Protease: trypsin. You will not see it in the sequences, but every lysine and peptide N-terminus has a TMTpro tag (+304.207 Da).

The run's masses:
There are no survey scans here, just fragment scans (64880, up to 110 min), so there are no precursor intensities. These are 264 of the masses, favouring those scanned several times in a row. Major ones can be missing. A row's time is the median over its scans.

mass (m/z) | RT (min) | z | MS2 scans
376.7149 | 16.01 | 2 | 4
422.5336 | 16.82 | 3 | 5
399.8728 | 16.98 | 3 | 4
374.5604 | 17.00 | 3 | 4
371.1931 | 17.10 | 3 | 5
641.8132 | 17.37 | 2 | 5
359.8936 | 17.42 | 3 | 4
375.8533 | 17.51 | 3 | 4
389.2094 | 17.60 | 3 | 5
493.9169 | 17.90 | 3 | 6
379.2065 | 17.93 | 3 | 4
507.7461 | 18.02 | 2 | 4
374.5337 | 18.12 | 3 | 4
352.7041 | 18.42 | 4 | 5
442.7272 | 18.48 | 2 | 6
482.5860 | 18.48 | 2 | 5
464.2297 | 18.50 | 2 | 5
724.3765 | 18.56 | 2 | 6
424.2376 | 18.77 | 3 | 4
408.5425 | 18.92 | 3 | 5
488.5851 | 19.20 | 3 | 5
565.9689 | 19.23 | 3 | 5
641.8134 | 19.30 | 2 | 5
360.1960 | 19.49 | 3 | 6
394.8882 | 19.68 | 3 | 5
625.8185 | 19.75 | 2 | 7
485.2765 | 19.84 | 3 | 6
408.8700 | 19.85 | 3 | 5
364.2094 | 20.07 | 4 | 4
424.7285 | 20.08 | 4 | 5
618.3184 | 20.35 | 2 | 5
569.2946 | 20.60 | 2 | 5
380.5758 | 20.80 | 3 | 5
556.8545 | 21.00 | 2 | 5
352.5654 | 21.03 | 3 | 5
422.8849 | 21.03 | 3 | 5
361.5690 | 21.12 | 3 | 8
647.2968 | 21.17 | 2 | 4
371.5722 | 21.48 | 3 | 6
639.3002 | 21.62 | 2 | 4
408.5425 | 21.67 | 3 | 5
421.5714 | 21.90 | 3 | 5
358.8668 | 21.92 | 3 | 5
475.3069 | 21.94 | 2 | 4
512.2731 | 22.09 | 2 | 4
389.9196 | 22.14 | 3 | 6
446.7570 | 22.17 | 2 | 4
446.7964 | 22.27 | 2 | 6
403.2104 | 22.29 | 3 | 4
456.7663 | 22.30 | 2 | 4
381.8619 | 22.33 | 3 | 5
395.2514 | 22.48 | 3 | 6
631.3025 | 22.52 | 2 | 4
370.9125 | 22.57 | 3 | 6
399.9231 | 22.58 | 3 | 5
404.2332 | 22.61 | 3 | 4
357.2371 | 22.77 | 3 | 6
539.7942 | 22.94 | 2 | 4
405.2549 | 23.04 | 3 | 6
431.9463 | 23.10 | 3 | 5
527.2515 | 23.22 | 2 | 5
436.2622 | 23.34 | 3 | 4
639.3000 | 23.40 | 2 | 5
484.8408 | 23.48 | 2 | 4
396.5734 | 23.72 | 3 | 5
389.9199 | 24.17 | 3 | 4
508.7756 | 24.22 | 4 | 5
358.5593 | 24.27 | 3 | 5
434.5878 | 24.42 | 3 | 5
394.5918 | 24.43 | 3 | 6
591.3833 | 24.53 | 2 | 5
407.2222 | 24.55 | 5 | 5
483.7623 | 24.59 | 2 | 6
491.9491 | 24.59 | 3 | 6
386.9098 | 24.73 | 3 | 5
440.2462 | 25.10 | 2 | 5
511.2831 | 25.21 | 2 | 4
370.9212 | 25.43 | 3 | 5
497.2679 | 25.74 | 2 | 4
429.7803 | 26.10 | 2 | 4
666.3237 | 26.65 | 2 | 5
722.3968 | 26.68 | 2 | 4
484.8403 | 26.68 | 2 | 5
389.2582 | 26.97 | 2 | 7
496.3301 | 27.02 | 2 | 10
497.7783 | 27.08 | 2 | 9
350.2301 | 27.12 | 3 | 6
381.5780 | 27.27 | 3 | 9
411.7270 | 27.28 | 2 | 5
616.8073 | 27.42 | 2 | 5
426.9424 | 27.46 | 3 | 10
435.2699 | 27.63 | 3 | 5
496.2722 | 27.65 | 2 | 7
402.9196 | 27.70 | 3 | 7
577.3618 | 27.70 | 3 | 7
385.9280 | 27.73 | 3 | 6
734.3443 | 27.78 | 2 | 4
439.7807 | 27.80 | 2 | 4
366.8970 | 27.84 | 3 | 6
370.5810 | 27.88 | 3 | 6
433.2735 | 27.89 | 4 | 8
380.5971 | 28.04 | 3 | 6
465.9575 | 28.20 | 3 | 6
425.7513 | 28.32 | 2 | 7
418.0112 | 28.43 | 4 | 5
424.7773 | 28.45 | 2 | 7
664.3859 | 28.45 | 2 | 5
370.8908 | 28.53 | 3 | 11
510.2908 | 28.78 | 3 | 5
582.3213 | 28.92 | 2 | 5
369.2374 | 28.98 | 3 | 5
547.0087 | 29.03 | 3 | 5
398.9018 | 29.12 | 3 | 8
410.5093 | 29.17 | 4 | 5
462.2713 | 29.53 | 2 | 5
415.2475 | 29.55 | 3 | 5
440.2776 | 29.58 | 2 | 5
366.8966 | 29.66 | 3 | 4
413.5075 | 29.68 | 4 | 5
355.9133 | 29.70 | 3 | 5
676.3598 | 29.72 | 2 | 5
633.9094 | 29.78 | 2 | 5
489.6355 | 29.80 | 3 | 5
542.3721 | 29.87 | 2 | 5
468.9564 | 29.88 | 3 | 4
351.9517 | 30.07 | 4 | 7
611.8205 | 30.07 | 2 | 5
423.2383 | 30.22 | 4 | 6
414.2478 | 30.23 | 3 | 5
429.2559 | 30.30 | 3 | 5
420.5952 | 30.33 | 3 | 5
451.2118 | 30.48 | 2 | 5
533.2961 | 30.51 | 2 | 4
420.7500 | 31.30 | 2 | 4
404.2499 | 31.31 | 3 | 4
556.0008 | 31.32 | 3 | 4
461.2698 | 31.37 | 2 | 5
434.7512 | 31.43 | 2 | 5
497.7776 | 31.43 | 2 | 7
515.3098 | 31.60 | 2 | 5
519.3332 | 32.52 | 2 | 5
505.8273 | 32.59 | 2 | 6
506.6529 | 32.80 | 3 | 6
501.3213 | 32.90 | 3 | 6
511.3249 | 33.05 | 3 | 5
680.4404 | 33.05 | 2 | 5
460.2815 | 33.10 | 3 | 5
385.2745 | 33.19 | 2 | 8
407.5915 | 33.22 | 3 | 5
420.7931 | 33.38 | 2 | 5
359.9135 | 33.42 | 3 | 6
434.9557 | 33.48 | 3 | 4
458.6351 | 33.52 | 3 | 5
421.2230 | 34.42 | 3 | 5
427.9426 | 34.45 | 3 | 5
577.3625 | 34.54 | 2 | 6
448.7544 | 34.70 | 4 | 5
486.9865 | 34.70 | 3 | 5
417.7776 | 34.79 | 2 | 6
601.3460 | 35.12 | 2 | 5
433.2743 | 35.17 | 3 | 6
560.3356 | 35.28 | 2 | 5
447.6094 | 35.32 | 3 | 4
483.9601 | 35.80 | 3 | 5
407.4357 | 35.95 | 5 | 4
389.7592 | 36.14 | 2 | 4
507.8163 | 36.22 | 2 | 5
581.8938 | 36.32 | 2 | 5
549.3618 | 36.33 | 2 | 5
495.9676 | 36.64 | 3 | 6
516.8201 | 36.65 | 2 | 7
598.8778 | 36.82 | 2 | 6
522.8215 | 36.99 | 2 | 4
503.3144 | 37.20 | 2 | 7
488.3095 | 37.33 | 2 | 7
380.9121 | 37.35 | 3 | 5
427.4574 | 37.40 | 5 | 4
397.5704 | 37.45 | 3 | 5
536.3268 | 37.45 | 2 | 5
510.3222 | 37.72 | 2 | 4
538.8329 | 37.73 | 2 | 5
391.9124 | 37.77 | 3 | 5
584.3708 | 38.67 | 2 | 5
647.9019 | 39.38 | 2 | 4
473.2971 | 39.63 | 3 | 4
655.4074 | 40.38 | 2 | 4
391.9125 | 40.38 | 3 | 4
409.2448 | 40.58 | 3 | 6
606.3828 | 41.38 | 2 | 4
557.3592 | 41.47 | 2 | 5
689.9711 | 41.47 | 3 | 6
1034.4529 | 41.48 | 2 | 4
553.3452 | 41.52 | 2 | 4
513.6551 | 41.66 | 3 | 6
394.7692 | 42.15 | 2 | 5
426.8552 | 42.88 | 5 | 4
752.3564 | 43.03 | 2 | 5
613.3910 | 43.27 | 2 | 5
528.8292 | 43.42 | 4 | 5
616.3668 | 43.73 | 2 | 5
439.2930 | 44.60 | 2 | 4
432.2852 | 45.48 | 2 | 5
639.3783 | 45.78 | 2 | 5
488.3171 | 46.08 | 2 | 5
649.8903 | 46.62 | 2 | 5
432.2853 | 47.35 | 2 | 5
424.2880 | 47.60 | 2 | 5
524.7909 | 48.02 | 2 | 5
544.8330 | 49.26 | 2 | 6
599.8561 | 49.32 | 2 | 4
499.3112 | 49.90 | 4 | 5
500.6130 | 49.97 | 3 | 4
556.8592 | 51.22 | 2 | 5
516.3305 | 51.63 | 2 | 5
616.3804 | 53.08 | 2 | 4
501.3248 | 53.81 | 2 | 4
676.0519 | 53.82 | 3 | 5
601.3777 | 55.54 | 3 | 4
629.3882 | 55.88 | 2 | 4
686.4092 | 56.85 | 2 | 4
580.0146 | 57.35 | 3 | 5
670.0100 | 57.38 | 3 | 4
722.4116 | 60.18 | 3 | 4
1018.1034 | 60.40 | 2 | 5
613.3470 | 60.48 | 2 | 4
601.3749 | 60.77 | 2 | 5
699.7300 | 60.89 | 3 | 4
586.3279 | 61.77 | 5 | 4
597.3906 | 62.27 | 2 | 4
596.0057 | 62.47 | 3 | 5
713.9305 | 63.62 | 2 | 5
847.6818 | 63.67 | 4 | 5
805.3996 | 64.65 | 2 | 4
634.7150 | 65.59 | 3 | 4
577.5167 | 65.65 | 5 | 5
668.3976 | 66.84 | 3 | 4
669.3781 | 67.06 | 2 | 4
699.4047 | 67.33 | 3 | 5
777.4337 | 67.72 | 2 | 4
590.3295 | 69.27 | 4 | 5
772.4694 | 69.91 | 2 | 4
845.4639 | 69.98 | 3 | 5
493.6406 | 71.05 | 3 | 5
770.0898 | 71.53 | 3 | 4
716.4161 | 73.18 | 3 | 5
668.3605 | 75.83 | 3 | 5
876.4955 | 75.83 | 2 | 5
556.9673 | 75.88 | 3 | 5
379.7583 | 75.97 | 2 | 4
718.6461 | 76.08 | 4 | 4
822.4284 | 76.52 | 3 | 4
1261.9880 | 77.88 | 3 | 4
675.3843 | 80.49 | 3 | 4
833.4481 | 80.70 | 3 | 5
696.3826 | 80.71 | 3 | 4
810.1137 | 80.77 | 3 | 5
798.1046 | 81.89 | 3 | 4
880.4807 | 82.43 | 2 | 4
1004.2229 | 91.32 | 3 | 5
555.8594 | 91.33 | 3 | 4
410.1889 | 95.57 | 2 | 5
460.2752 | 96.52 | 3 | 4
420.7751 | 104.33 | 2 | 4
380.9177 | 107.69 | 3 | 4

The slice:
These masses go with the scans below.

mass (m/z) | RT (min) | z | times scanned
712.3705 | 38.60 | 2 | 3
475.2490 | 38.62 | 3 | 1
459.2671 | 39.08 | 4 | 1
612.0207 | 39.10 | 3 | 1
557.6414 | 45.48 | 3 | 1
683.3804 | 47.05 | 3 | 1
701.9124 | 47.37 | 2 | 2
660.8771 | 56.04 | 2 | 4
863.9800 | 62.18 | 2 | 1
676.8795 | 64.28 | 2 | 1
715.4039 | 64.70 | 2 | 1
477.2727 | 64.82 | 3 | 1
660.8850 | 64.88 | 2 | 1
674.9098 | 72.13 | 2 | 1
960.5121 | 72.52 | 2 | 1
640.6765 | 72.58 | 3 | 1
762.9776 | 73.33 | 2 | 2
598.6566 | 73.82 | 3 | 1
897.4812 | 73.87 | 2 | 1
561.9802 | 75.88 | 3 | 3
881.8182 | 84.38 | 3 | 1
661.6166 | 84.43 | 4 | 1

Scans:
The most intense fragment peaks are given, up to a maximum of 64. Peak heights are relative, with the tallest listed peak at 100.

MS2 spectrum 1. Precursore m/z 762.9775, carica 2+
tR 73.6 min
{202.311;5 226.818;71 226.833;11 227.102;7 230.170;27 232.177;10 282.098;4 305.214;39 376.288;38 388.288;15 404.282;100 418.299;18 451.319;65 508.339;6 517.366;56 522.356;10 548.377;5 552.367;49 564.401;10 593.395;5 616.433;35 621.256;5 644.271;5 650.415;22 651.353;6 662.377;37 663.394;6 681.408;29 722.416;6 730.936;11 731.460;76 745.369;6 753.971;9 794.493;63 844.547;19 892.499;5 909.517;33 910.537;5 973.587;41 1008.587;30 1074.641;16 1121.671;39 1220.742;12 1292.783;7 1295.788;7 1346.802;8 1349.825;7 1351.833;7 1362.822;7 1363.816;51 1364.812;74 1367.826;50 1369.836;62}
Fragment ions: 451.319 is y1 +K | 552.367 is y2 +T | 681.408 is y3 +E | 794.493 is y4 +L | 909.517 is y5 +N[+0.9840] | 1008.587 is y6 +V | 1121.671 is y7 +I | 404.282 is b1 +V | 517.366 is b2 +I | 616.433 is b3 +V | 731.460 is b4 +N[+0.9840] | 844.547 is b5 +L | 973.587 is b6 +E | 1074.641 is b7 +T | 663.394 is y3-H2O | 892.499 is y5-NH3 | 376.288 is a1 | 753.971 is p-H2O++ | 305.214 is tag ion
Sequence: VIVN[+0.9840]LETK, probability 99%

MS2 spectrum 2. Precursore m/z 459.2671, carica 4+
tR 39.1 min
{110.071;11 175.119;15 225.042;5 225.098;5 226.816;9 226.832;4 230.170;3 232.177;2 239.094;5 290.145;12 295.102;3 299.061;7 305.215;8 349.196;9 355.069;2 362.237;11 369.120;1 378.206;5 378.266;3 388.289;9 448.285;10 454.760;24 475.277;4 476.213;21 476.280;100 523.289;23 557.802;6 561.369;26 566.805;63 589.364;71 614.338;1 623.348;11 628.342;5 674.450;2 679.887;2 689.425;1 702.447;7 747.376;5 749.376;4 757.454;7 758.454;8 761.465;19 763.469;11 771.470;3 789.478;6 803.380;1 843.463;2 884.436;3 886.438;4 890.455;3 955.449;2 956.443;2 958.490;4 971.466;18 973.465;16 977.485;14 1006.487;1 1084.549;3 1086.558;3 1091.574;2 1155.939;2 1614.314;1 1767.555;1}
Fragment ions: 175.119 is y1 +R | 290.145 is y2 +D | 476.213 is y4 +GE | 454.760 is y5++ +K | 523.289 is y6++ +H | 349.196 is y6+++ | 566.805 is y7++ +S | 378.206 is y7+++ | 623.348 is y8++ +I | 679.887 is y9++ +L | 362.237 is b1 +G | 476.280 is b2 +N | 589.364 is b3 +L | 702.447 is b4 +I | 789.478 is b5 +S | 557.802 is y7-H2O++ | 614.338 is y8-H2O++ | 771.470 is b5-H2O | 448.285 is a2 | 561.369 is a3 | 674.450 is a4 | 225.098 is SH internal | 110.071 is immonium H | 305.215 is tag ion
Sequence: GNLISHKGEDR, probability 99%

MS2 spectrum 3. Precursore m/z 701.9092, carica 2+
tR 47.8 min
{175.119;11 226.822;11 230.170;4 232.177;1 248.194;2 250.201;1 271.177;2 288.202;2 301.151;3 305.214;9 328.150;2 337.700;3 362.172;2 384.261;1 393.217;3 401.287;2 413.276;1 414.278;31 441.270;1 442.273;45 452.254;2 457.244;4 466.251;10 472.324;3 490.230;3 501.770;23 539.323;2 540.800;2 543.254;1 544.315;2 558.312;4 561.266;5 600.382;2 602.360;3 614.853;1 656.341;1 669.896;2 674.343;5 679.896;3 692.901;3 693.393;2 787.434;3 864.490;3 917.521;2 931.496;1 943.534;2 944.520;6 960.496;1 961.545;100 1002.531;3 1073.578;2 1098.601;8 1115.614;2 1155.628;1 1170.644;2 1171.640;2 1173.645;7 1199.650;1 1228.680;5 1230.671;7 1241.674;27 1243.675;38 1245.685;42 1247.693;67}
Fragment ions: 175.119 is y1 +R | 288.202 is y2 +L | 401.287 is y3 +L | 472.324 is y4 +A | 600.382 is y5 +Q | 864.490 is y7 +YT | 961.545 is y8 +P | 442.273 is b1 +H | 539.323 is b2 +P | 931.496 is b5 +YTQ | 466.251 is b5++ | 1002.531 is b6 +A | 501.770 is b6++ | 1115.614 is b7 +L | 558.312 is b7++ | 614.853 is b8++ +L | 271.177 is y2-NH3 | 384.261 is y3-NH3 | 943.534 is y8-H2O | 944.520 is y8-NH3 | 393.217 is b4-H2O++ | 457.244 is b5-H2O++ | 414.278 is a1 | 692.901 is p-H2O++ | 693.393 is p-NH3++ | 301.151 is TQA internal | 362.172 is PYT internal | 490.230 is PYTQ internal | 561.266 is PYTQA internal | 305.214 is tag ion
Sequence: HPYTQALLR, probability 50% / HPYTQALIR, probability 50%

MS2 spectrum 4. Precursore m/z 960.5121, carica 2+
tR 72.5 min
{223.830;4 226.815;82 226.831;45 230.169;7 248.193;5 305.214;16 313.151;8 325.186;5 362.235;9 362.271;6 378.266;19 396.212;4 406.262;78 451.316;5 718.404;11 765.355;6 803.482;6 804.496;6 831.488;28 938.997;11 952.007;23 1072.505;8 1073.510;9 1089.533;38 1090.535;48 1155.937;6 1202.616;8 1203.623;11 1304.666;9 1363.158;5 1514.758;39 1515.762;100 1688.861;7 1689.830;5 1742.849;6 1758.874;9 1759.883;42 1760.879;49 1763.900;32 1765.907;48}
Fragment ions: 765.355 is y7 | 1089.533 is y10 +PQV | 1202.616 is y11 +L | 1514.758 is y14 +PNT | 406.262 is b1 +T | 718.404 is b4 +PNT | 831.488 is b5 +L | 1072.505 is y10-NH3 | 378.266 is a1 | 313.151 is PNT internal | 325.186 is PQV internal | 305.214 is tag ion | 1073.510 is y10-NH3 iso1 | 1090.535 is y10 iso1
Sequence: TPNTLPQVSSLMGDR, probability 90%

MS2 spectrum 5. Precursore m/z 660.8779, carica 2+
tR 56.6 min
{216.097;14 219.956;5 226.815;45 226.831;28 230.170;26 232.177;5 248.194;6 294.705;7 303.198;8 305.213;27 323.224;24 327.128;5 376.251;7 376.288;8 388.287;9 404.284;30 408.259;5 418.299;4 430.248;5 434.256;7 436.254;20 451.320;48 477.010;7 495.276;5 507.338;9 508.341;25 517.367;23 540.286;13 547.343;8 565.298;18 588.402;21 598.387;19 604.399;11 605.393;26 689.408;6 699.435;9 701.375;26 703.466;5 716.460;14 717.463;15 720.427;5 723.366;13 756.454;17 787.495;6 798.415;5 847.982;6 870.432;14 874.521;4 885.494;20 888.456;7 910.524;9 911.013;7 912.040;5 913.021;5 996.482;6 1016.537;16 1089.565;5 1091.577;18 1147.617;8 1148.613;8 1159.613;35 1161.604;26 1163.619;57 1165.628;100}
Fragment ions: nothing assigned
Sequence: unidentified

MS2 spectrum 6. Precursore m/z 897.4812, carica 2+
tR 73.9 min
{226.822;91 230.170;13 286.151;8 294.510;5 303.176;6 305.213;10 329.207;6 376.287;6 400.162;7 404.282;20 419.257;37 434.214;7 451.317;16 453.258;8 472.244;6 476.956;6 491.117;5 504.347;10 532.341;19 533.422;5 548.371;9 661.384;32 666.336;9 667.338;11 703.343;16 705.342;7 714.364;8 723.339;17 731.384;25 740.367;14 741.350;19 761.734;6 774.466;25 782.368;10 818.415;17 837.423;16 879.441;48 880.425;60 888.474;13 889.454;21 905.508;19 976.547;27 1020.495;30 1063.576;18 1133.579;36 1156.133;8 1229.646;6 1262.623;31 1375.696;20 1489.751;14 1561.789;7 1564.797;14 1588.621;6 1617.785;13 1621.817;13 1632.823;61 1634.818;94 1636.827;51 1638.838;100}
Fragment ions: 303.176 is y2 +QR | 434.214 is y3 +M | 731.384 is y6 +PSI | 818.415 is y7 +S | 889.454 is y8 +A | 1020.495 is y9 +M | 1133.579 is y10 +L | 1262.623 is y11 +E | 1375.696 is y12 +I | 419.257 is b1 +N | 532.341 is b2 +I | 661.384 is b3 +E | 774.466 is b4 +L | 905.508 is b5 +M | 976.547 is b6 +A | 1063.576 is b7 +S | 286.151 is y2-NH3 | 714.364 is y6-NH3 | 1229.646 is b9-H2O | 504.347 is a2 | 888.474 is p-H2O++ | 305.213 is tag ion
Sequence: NIELMASPSIMQR, probability 99%

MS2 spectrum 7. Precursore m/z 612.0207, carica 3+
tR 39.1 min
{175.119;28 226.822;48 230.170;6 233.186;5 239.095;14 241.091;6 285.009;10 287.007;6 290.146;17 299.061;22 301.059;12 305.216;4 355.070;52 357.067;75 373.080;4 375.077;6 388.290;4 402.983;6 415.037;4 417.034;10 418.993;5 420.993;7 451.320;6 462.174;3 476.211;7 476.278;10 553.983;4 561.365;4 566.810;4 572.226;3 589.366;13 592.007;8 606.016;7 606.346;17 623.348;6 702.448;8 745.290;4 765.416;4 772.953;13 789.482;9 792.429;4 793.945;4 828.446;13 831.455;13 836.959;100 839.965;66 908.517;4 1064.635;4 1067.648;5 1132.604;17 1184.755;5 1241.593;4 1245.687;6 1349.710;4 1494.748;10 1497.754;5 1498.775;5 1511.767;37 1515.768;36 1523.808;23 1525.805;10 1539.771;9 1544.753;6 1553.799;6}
Same neutral mass as scan 2, in a different charge state and at about the same time. Recurring here: scan 2's b3, b4, b5, y1, y2, y4, y7++ and y8++.
Fragment ions: 175.119 is y1 +R | 290.146 is y2 +D | 476.211 is y4 +GE | 908.517 is y5 +K | 1132.604 is y7 +SH | 566.810 is y7++ | 1245.687 is y8 +I | 623.348 is y8++ | 476.278 is b2 +GN | 589.366 is b3 +L | 702.448 is b4 +I | 789.482 is b5 +S | 772.953 is b9++ | 561.365 is a3 | 606.016 is p-H2O+++ | 606.346 is p-NH3+++ | 305.216 is tag ion
Sequence: GNLISHKGEDR, probability 99%

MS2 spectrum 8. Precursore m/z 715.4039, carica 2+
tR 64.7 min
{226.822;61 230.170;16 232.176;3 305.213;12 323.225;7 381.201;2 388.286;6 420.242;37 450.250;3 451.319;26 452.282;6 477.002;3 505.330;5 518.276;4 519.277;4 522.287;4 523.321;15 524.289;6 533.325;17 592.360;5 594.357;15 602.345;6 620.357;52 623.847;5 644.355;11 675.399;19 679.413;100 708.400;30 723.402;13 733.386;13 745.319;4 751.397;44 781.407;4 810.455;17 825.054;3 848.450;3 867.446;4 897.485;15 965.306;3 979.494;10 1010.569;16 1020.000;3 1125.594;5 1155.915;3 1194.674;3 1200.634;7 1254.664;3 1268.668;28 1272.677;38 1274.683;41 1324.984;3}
Fragment ions: 451.319 is y1 +K | 679.413 is y3 +PM | 810.455 is y4 +M | 897.485 is y5 +S | 1010.569 is y6 +L | 420.242 is b1 +D | 533.325 is b2 +L | 620.357 is b3 +S | 751.397 is b4 +M | 848.450 is b5 +P | 979.494 is b6 +M | 602.345 is b3-H2O | 733.386 is b4-H2O | 505.330 is a2 | 592.360 is a3 | 723.402 is a4 | 305.213 is tag ion
Sequence: DLSMPMK, probability 99%

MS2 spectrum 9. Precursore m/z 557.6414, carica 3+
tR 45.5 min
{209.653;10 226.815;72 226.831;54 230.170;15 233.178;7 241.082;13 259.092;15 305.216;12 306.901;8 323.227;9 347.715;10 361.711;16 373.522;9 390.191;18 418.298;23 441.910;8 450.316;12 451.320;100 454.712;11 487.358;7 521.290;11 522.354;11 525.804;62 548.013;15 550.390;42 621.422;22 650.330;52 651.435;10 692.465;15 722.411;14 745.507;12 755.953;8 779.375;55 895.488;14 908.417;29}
Fragment ions: 451.320 is y1 +K | 550.390 is y2 +V | 621.422 is y3 +A | 692.465 is y4 +A | 521.290 is b2 +DT | 650.330 is b3 +E | 779.375 is b4 +E | 908.417 is b5 +E | 241.082 is EE-H2O internal | 259.092 is EE internal | 305.216 is tag ion
Sequence: DTEEEAAAVK, probability 99%

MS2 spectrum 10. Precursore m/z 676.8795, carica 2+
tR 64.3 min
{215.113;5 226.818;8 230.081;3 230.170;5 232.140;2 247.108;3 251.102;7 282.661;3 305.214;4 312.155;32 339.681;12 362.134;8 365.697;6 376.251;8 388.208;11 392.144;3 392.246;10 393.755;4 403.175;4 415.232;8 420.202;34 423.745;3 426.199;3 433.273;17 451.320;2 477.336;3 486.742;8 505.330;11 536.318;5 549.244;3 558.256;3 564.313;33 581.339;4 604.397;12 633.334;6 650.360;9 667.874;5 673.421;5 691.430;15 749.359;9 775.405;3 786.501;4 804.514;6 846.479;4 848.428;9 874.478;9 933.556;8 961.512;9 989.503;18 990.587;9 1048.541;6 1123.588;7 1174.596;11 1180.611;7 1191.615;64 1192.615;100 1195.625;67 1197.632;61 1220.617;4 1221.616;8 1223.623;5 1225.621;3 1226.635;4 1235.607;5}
Fragment ions: 232.140 is y2 +GR | 420.202 is y4 +GM | 549.244 is y5 +E | 749.359 is y7 +SI | 848.428 is y8 +V | 961.512 is y9 +I | 392.246 is b1 +S | 505.330 is b2 +I | 604.397 is b3 +V | 691.430 is b4 +S | 804.514 is b5 +I | 933.556 is b6 +E | 215.113 is y2-NH3 | 403.175 is y4-NH3 | 673.421 is b4-H2O | 786.501 is b5-H2O | 477.336 is a2 | 667.874 is p-H2O++ | 305.214 is tag ion
Sequence: SIVSIEGMGR, probability 99%

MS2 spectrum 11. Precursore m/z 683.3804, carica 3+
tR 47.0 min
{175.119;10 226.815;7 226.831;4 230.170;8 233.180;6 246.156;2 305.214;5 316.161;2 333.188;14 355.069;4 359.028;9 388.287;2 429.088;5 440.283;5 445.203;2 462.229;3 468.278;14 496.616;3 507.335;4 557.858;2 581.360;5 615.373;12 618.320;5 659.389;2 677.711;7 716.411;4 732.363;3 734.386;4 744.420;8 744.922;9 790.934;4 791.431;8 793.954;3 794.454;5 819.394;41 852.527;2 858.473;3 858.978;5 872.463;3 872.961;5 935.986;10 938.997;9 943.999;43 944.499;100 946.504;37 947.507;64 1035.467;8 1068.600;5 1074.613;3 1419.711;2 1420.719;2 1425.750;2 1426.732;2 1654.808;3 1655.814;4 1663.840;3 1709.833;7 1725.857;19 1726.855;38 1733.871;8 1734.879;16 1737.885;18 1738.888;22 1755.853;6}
Fragment ions: 175.119 is y1 +R | 246.156 is y2 +A | 333.188 is y3 +S | 462.229 is y4 +E | 618.320 is y6 +GV | 732.363 is y7 +N | 819.394 is y8 +S | 1035.467 is y10 +TD | 734.386 is y11++ +K | 790.934 is y12++ +L | 468.278 is b1 +Y | 581.360 is b2 +L | 507.335 is b3++ +K | 557.858 is b4++ +T | 615.373 is b5++ +D | 744.420 is b8++ +SNG | 793.954 is b9++ +V | 858.473 is b10++ +E | 316.161 is y3-NH3 | 445.203 is y4-NH3 | 440.283 is a1 | 305.214 is tag ion | 744.922 is b8++ iso1 | 794.454 is b9++ iso1 | 858.978 is b10++ iso1
Sequence: YLKTDSNGVESAR, probability 99%

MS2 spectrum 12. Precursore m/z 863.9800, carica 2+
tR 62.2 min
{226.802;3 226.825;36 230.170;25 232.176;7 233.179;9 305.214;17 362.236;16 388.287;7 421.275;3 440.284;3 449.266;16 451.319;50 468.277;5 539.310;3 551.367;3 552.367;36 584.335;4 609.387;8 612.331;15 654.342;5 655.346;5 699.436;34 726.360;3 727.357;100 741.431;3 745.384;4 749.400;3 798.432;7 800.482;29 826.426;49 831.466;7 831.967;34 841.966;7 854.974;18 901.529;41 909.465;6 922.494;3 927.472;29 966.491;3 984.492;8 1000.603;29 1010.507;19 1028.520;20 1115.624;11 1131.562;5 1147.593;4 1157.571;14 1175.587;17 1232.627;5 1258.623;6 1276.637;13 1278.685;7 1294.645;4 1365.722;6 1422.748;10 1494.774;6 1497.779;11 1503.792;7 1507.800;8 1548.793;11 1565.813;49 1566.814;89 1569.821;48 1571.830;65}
Fragment ions: 451.319 is y1 +K | 552.367 is y2 +T | 699.436 is y3 +F | 800.482 is y4 +T | 901.529 is y5 +T | 1000.603 is y6 +V | 1115.624 is y7 +D | 1278.685 is y8 +Y | 1365.722 is y9 +S | 362.236 is b1 +G | 449.266 is b2 +S | 612.331 is b3 +Y | 727.357 is b4 +D | 826.426 is b5 +V | 927.472 is b6 +T | 1028.520 is b7 +T | 1175.587 is b8 +F | 1276.637 is b9 +T | 909.465 is b6-H2O | 1010.507 is b7-H2O | 1157.571 is b8-H2O | 1258.623 is b9-H2O | 421.275 is a2 | 584.335 is a3 | 798.432 is a5 | 1147.593 is a8 | 854.974 is p-H2O++ | 305.214 is tag ion
Sequence: GSYDVTTFTK, probability 99%

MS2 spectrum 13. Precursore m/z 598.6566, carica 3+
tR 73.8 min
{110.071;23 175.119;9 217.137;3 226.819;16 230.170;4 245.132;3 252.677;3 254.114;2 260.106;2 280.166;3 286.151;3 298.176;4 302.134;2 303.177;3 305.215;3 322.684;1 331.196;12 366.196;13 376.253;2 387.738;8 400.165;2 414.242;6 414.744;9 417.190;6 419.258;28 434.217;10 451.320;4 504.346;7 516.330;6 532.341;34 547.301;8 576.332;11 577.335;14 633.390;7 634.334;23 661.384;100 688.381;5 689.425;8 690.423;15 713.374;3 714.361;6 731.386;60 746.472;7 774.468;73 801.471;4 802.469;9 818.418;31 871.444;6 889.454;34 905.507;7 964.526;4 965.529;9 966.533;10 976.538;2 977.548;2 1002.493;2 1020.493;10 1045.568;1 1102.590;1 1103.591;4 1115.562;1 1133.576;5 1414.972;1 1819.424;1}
The same neutral mass as scan 6, at another charge and at about the same time. Shared peaks include scan 6's b6, y2, y3, y6, y7, y8, y9 and y10.
Fragment ions: 175.119 is y1 +R | 303.177 is y2 +Q | 434.217 is y3 +M | 547.301 is y4 +I | 634.334 is y5 +S | 731.386 is y6 +P | 366.196 is y6++ | 818.418 is y7 +S | 889.454 is y8 +A | 1020.493 is y9 +M | 1133.576 is y10 +L | 419.258 is b1 +N | 532.341 is b2 +I | 661.384 is b3 +E | 774.468 is b4 +L | 905.507 is b5 +M | 976.538 is b6 +A | 286.151 is y2-NH3 | 417.190 is y3-NH3 | 713.374 is y6-H2O | 714.361 is y6-NH3 | 871.444 is y8-H2O | 1002.493 is y9-H2O | 1115.562 is y10-H2O | 1045.568 is b7-H2O | 504.346 is a2 | 633.390 is a3 | 746.472 is a4 | 217.137 is LM-CO internal | 245.132 is LM internal | 260.106 is MQ internal | 280.166 is PSI-H2O internal | 298.176 is PSI internal | 305.215 is tag ion | 977.548 is b6 iso1
Sequence: NIELMASPSIMQR, probability 99%

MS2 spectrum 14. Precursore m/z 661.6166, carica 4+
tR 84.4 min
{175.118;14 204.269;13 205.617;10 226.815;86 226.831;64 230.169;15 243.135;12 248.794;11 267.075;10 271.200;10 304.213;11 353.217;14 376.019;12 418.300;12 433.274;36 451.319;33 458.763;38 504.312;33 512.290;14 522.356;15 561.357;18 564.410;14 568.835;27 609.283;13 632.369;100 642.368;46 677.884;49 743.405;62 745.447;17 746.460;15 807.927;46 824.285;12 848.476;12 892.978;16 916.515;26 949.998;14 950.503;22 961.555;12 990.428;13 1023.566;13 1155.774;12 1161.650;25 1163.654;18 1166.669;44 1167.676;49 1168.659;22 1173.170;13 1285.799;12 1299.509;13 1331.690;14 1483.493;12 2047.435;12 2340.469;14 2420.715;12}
Fragment ions: 175.118 is y1 +R | 304.213 is y2++ +K | 1023.566 is y6 | 512.290 is y6++ | 568.835 is y7++ +L | 642.368 is y8++ +F | 677.884 is y9++ +A | 743.405 is y10++ +M | 807.927 is y11++ +E | 892.978 is y13++ +GL | 949.998 is y14++ +N | 433.274 is b1 +Q | 504.312 is b2 +A | 632.369 is b3 +Q | 745.447 is b4 +I | 916.515 is b6 +NG | 848.476 is y4-NH3 | 243.135 is LE internal | 950.503 is y14++ iso1
Sequence: QAQINGLEMAFLSAEEKR, probability 99%

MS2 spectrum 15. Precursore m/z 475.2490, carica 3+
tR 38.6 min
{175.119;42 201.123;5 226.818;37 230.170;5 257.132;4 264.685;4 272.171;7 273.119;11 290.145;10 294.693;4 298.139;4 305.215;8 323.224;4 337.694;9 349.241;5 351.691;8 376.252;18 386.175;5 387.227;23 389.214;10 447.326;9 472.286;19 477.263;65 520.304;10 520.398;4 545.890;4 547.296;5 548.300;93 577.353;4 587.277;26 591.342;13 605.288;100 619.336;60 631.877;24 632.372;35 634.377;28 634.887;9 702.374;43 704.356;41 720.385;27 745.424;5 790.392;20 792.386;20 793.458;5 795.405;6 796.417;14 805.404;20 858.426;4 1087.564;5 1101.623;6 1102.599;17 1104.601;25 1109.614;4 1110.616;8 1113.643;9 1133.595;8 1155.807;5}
Fragment ions: 175.119 is y1 +R | 290.145 is y2 +D | 389.214 is y3 +V | 605.288 is y5 +ES | 704.356 is y6 +V | 805.404 is y7 +T | 477.263 is b2 +GD | 548.300 is b3 +A | 619.336 is b4 +A | 720.385 is b5 +T | 273.119 is y2-NH3 | 587.277 is y5-H2O | 858.426 is y8-H2O | 702.374 is b5-H2O | 520.304 is a3 | 591.342 is a4 | 201.123 is TV internal | 305.215 is tag ion
Sequence: GDAATVESVDR, probability 99%

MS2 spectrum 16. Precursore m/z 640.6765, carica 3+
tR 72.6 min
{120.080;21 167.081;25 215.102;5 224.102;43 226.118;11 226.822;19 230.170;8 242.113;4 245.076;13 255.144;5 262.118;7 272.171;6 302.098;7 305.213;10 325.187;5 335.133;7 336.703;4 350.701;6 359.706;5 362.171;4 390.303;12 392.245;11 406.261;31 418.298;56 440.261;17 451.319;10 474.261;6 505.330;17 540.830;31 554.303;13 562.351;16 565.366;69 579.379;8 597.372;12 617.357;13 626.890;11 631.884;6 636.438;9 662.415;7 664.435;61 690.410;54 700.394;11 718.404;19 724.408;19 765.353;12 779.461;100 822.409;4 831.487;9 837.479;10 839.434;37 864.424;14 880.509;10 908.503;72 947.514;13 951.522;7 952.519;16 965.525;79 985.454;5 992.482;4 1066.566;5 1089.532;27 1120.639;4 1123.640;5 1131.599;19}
Same neutral mass as scan 4, in a different charge state and at about the same time. Shared peaks include that scan's b1, b4, b5, y7 and y10.
Fragment ions: 765.353 is y7 | 864.424 is y8 +V | 992.482 is y9 +Q | 1089.532 is y10 +P | 406.261 is b1 +T | 617.357 is b3 +PN | 718.404 is b4 +T | 831.487 is b5 +L | 700.394 is b4-H2O | 690.410 is a4 | 305.213 is tag ion
Sequence: TPNTLPQVSSLMGDR, probability 90%

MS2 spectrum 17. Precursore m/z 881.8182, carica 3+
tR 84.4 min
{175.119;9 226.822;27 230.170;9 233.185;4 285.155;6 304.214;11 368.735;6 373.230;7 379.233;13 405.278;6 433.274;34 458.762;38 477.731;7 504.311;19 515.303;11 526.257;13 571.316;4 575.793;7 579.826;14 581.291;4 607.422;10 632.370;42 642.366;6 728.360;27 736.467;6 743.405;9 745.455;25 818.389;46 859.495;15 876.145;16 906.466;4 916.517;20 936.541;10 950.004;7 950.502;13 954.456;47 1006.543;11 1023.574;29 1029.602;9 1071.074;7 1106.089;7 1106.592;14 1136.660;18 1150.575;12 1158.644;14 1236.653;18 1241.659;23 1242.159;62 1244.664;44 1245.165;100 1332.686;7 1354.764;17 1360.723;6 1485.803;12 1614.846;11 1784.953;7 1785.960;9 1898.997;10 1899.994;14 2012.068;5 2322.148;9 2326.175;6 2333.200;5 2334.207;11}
Same neutral mass as scan 14, at another charge and at about the same time. Shared peaks include scan 14's b4, b6, y1, y2++, y6, y8++, y10++ and y14++.
Fragment ions: 175.119 is y1 +R | 607.422 is y2 +K | 304.214 is y2++ | 736.467 is y3 +E | 368.735 is y3++ | 936.541 is y5 +AE | 1023.574 is y6 +S | 1136.660 is y7 +L | 642.366 is y8++ +F | 1354.764 is y9 +A | 1485.803 is y10 +M | 743.405 is y10++ | 1614.846 is y11 +E | 1784.953 is y13 +GL | 1898.997 is y14 +N | 950.004 is y14++ | 2012.068 is y15 +I | 1006.543 is y15++ | 1106.089 is y17++ +AQ | 433.274 is b1 +Q | 504.311 is b2 +A | 632.370 is b3 +Q | 745.455 is b4 +I | 859.495 is b5 +N | 916.517 is b6 +G | 1029.602 is b7 +L | 1158.644 is b8 +E | 1360.723 is b10 +MA | 405.278 is a1 | 876.145 is p-NH3+++ | 285.155 is ING internal | 950.502 is y14++ iso1 | 1106.592 is y17++ iso1 | 1785.960 is y13 iso1 | 1899.994 is y14 iso1
Sequence: QAQINGLEMAFLSAEEKR, probability 99%

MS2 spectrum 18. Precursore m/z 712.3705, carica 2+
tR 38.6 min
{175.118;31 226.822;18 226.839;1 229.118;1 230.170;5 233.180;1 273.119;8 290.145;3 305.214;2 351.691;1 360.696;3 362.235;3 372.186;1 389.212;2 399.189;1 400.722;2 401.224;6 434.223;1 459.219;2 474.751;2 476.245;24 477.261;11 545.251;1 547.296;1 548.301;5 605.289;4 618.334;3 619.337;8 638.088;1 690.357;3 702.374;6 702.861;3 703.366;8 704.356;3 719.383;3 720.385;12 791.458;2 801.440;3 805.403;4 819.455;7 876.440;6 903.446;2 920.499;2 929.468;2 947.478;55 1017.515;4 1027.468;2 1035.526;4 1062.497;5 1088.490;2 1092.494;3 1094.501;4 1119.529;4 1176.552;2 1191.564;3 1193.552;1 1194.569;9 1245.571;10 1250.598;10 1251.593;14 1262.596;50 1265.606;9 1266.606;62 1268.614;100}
The same neutral mass as scan 15, in a different charge state and at about the same time. Shared peaks include that scan's b4, b5, y1, y2, y3, y5, y6 and y7.
Fragment ions: 175.118 is y1 +R | 290.145 is y2 +D | 389.212 is y3 +V | 476.245 is y4 +S | 605.289 is y5 +E | 704.356 is y6 +V | 805.403 is y7 +T | 876.440 is y8 +A | 947.478 is y9 +A | 1062.497 is y10 +D | 362.235 is b1 +G | 477.261 is b2 +D | 548.301 is b3 +A | 619.337 is b4 +A | 720.385 is b5 +T | 819.455 is b6 +V | 1035.526 is b8 +ES | 273.119 is y2-NH3 | 372.186 is y3-NH3 | 459.219 is y4-NH3 | 929.468 is y9-H2O | 702.374 is b5-H2O | 801.440 is b6-H2O | 1017.515 is b8-H2O | 791.458 is a6 | 703.366 is p-H2O++ | 305.214 is tag ion
Sequence: GDAATVESVDR, probability 99%

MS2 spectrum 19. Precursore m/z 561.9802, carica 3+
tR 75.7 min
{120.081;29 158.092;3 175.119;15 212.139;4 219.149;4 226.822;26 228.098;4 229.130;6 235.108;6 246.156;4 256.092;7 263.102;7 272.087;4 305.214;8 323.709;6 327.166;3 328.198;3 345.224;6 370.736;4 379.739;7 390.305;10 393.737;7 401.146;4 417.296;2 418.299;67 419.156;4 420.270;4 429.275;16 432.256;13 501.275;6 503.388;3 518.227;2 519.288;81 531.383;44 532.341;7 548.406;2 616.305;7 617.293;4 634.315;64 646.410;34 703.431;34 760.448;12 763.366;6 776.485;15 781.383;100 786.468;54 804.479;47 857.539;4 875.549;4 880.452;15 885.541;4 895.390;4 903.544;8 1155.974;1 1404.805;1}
Fragment ions: 175.119 is y1 +R | 246.156 is y2 +A | 345.224 is y3 +V | 432.256 is y4 +S | 519.288 is y5 +S | 634.315 is y6 +D | 781.383 is y7 +F | 880.452 is y8 +V | 418.299 is b1 +L | 531.383 is b2 +I | 646.410 is b3 +D | 703.431 is b4 +G | 804.479 is b5 +T | 903.544 is b6 +V | 158.092 is y1-NH3 | 229.130 is y2-NH3 | 328.198 is y3-NH3 | 501.275 is y5-H2O | 616.305 is y6-H2O | 617.293 is y6-NH3 | 763.366 is y7-H2O | 786.468 is b5-H2O | 885.541 is b6-H2O | 390.305 is a1 | 503.388 is a2 | 776.485 is a5 | 875.549 is a6 | 235.108 is FD-CO internal | 263.102 is FD internal | 120.081 is immonium F | 305.214 is tag ion
Sequence: LIDGTVFDSSVAR, probability 99%

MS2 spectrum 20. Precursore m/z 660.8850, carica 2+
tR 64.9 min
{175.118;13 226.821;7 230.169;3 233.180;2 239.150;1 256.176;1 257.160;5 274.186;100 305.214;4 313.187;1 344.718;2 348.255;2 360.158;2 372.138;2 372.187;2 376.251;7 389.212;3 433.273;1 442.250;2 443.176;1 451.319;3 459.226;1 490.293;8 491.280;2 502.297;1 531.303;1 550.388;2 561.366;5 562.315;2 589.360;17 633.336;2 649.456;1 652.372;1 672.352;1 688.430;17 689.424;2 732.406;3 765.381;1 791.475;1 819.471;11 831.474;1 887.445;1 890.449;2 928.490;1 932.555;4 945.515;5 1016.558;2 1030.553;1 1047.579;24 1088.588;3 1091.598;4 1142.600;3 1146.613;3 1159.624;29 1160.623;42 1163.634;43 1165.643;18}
Fragment ions: 175.118 is y1 +R | 274.186 is y2 +V | 389.212 is y3 +D | 502.297 is y4 +I | 633.336 is y5 +M | 732.406 is y6 +V | 831.474 is y7 +V | 945.515 is y8 +N | 376.251 is b1 +A | 490.293 is b2 +N | 589.360 is b3 +V | 688.430 is b4 +V | 819.471 is b5 +M | 932.555 is b6 +I | 1047.579 is b7 +D | 256.176 is y2-H2O | 257.160 is y2-NH3 | 372.187 is y3-NH3 | 928.490 is y8-NH3 | 1030.553 is b7-NH3 | 348.255 is a1 | 561.366 is a3 | 791.475 is a5 | 652.372 is p-NH3++ | 313.187 is NVV internal | 360.158 is MID internal | 459.226 is VMID internal | 305.214 is tag ion
Sequence: ANVVMIDVR, probability 99%

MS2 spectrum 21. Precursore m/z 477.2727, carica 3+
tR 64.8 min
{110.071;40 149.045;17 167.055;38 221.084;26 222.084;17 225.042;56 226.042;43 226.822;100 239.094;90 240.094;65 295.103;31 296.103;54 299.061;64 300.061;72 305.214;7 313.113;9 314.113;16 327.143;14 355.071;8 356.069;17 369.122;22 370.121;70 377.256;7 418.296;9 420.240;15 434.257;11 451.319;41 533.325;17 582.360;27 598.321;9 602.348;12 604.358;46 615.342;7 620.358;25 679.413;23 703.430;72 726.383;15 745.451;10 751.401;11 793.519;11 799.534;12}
Same neutral mass as scan 8, at another charge and at about the same time. The peaks in common include scan 8's b1, b2, b3, b4, y1 and y3.
Fragment ions: 451.319 is y1 +K | 582.360 is y2 +M | 679.413 is y3 +P | 420.240 is b1 +D | 533.325 is b2 +L | 620.358 is b3 +S | 751.401 is b4 +M | 602.348 is b3-H2O | 305.214 is tag ion
Sequence: DLSMPMK, probability 90%

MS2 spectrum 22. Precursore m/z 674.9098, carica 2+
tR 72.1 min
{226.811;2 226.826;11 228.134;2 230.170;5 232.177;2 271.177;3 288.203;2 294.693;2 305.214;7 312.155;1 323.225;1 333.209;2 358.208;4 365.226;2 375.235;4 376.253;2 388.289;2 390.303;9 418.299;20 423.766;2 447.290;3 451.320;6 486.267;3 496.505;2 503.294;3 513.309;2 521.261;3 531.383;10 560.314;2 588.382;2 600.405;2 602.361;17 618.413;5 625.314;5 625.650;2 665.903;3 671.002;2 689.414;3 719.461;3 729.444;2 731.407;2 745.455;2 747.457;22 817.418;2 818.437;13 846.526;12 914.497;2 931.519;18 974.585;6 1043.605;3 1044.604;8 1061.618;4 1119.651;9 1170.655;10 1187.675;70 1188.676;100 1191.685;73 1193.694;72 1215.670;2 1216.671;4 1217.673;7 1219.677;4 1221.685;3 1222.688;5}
Fragment ions: 288.203 is y2 +LR | 375.235 is y3 +S | 503.294 is y4 +Q | 602.361 is y5 +V | 731.407 is y6 +E | 818.437 is y7 +S | 931.519 is y8 +I | 418.299 is b1 +L | 531.383 is b2 +I | 618.413 is b3 +S | 747.457 is b4 +E | 846.526 is b5 +V | 974.585 is b6 +Q | 1061.618 is b7 +S | 271.177 is y2-NH3 | 358.208 is y3-NH3 | 486.267 is y4-NH3 | 914.497 is y8-NH3 | 600.405 is b3-H2O | 729.444 is b4-H2O | 1043.605 is b7-H2O | 390.303 is a1 | 719.461 is a4 | 665.903 is p-H2O++ | 305.214 is tag ion
Sequence: LISEVQSLR, probability 99%

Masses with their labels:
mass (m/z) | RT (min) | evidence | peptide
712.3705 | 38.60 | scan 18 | GDAATVESVDR
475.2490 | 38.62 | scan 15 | GDAATVESVDR
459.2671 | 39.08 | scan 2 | GNLISHKGEDR
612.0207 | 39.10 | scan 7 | GNLISHKGEDR
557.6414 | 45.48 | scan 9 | DTEEEAAAVK
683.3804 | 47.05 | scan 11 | YLKTDSNGVESAR
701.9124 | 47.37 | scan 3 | HPYTQALLR (I or L uncertain)
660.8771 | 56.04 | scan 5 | no label
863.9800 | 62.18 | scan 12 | GSYDVTTFTK
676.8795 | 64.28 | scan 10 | SIVSIEGMGR
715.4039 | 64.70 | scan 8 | DLSMPMK
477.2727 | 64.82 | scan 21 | DLSMPMK
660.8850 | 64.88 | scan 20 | ANVVMIDVR
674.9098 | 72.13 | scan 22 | LISEVQSLR
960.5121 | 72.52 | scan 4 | TPNTLPQVSSLMGDR
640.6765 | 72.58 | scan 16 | TPNTLPQVSSLMGDR
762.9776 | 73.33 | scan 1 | VIVN[+0.9840]LETK
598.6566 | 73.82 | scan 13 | NIELMASPSIMQR
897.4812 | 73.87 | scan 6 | NIELMASPSIMQR
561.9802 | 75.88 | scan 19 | LIDGTVFDSSVAR
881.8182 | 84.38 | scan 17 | QAQINGLEMAFLSAEEKR
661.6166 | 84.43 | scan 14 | QAQINGLEMAFLSAEEKR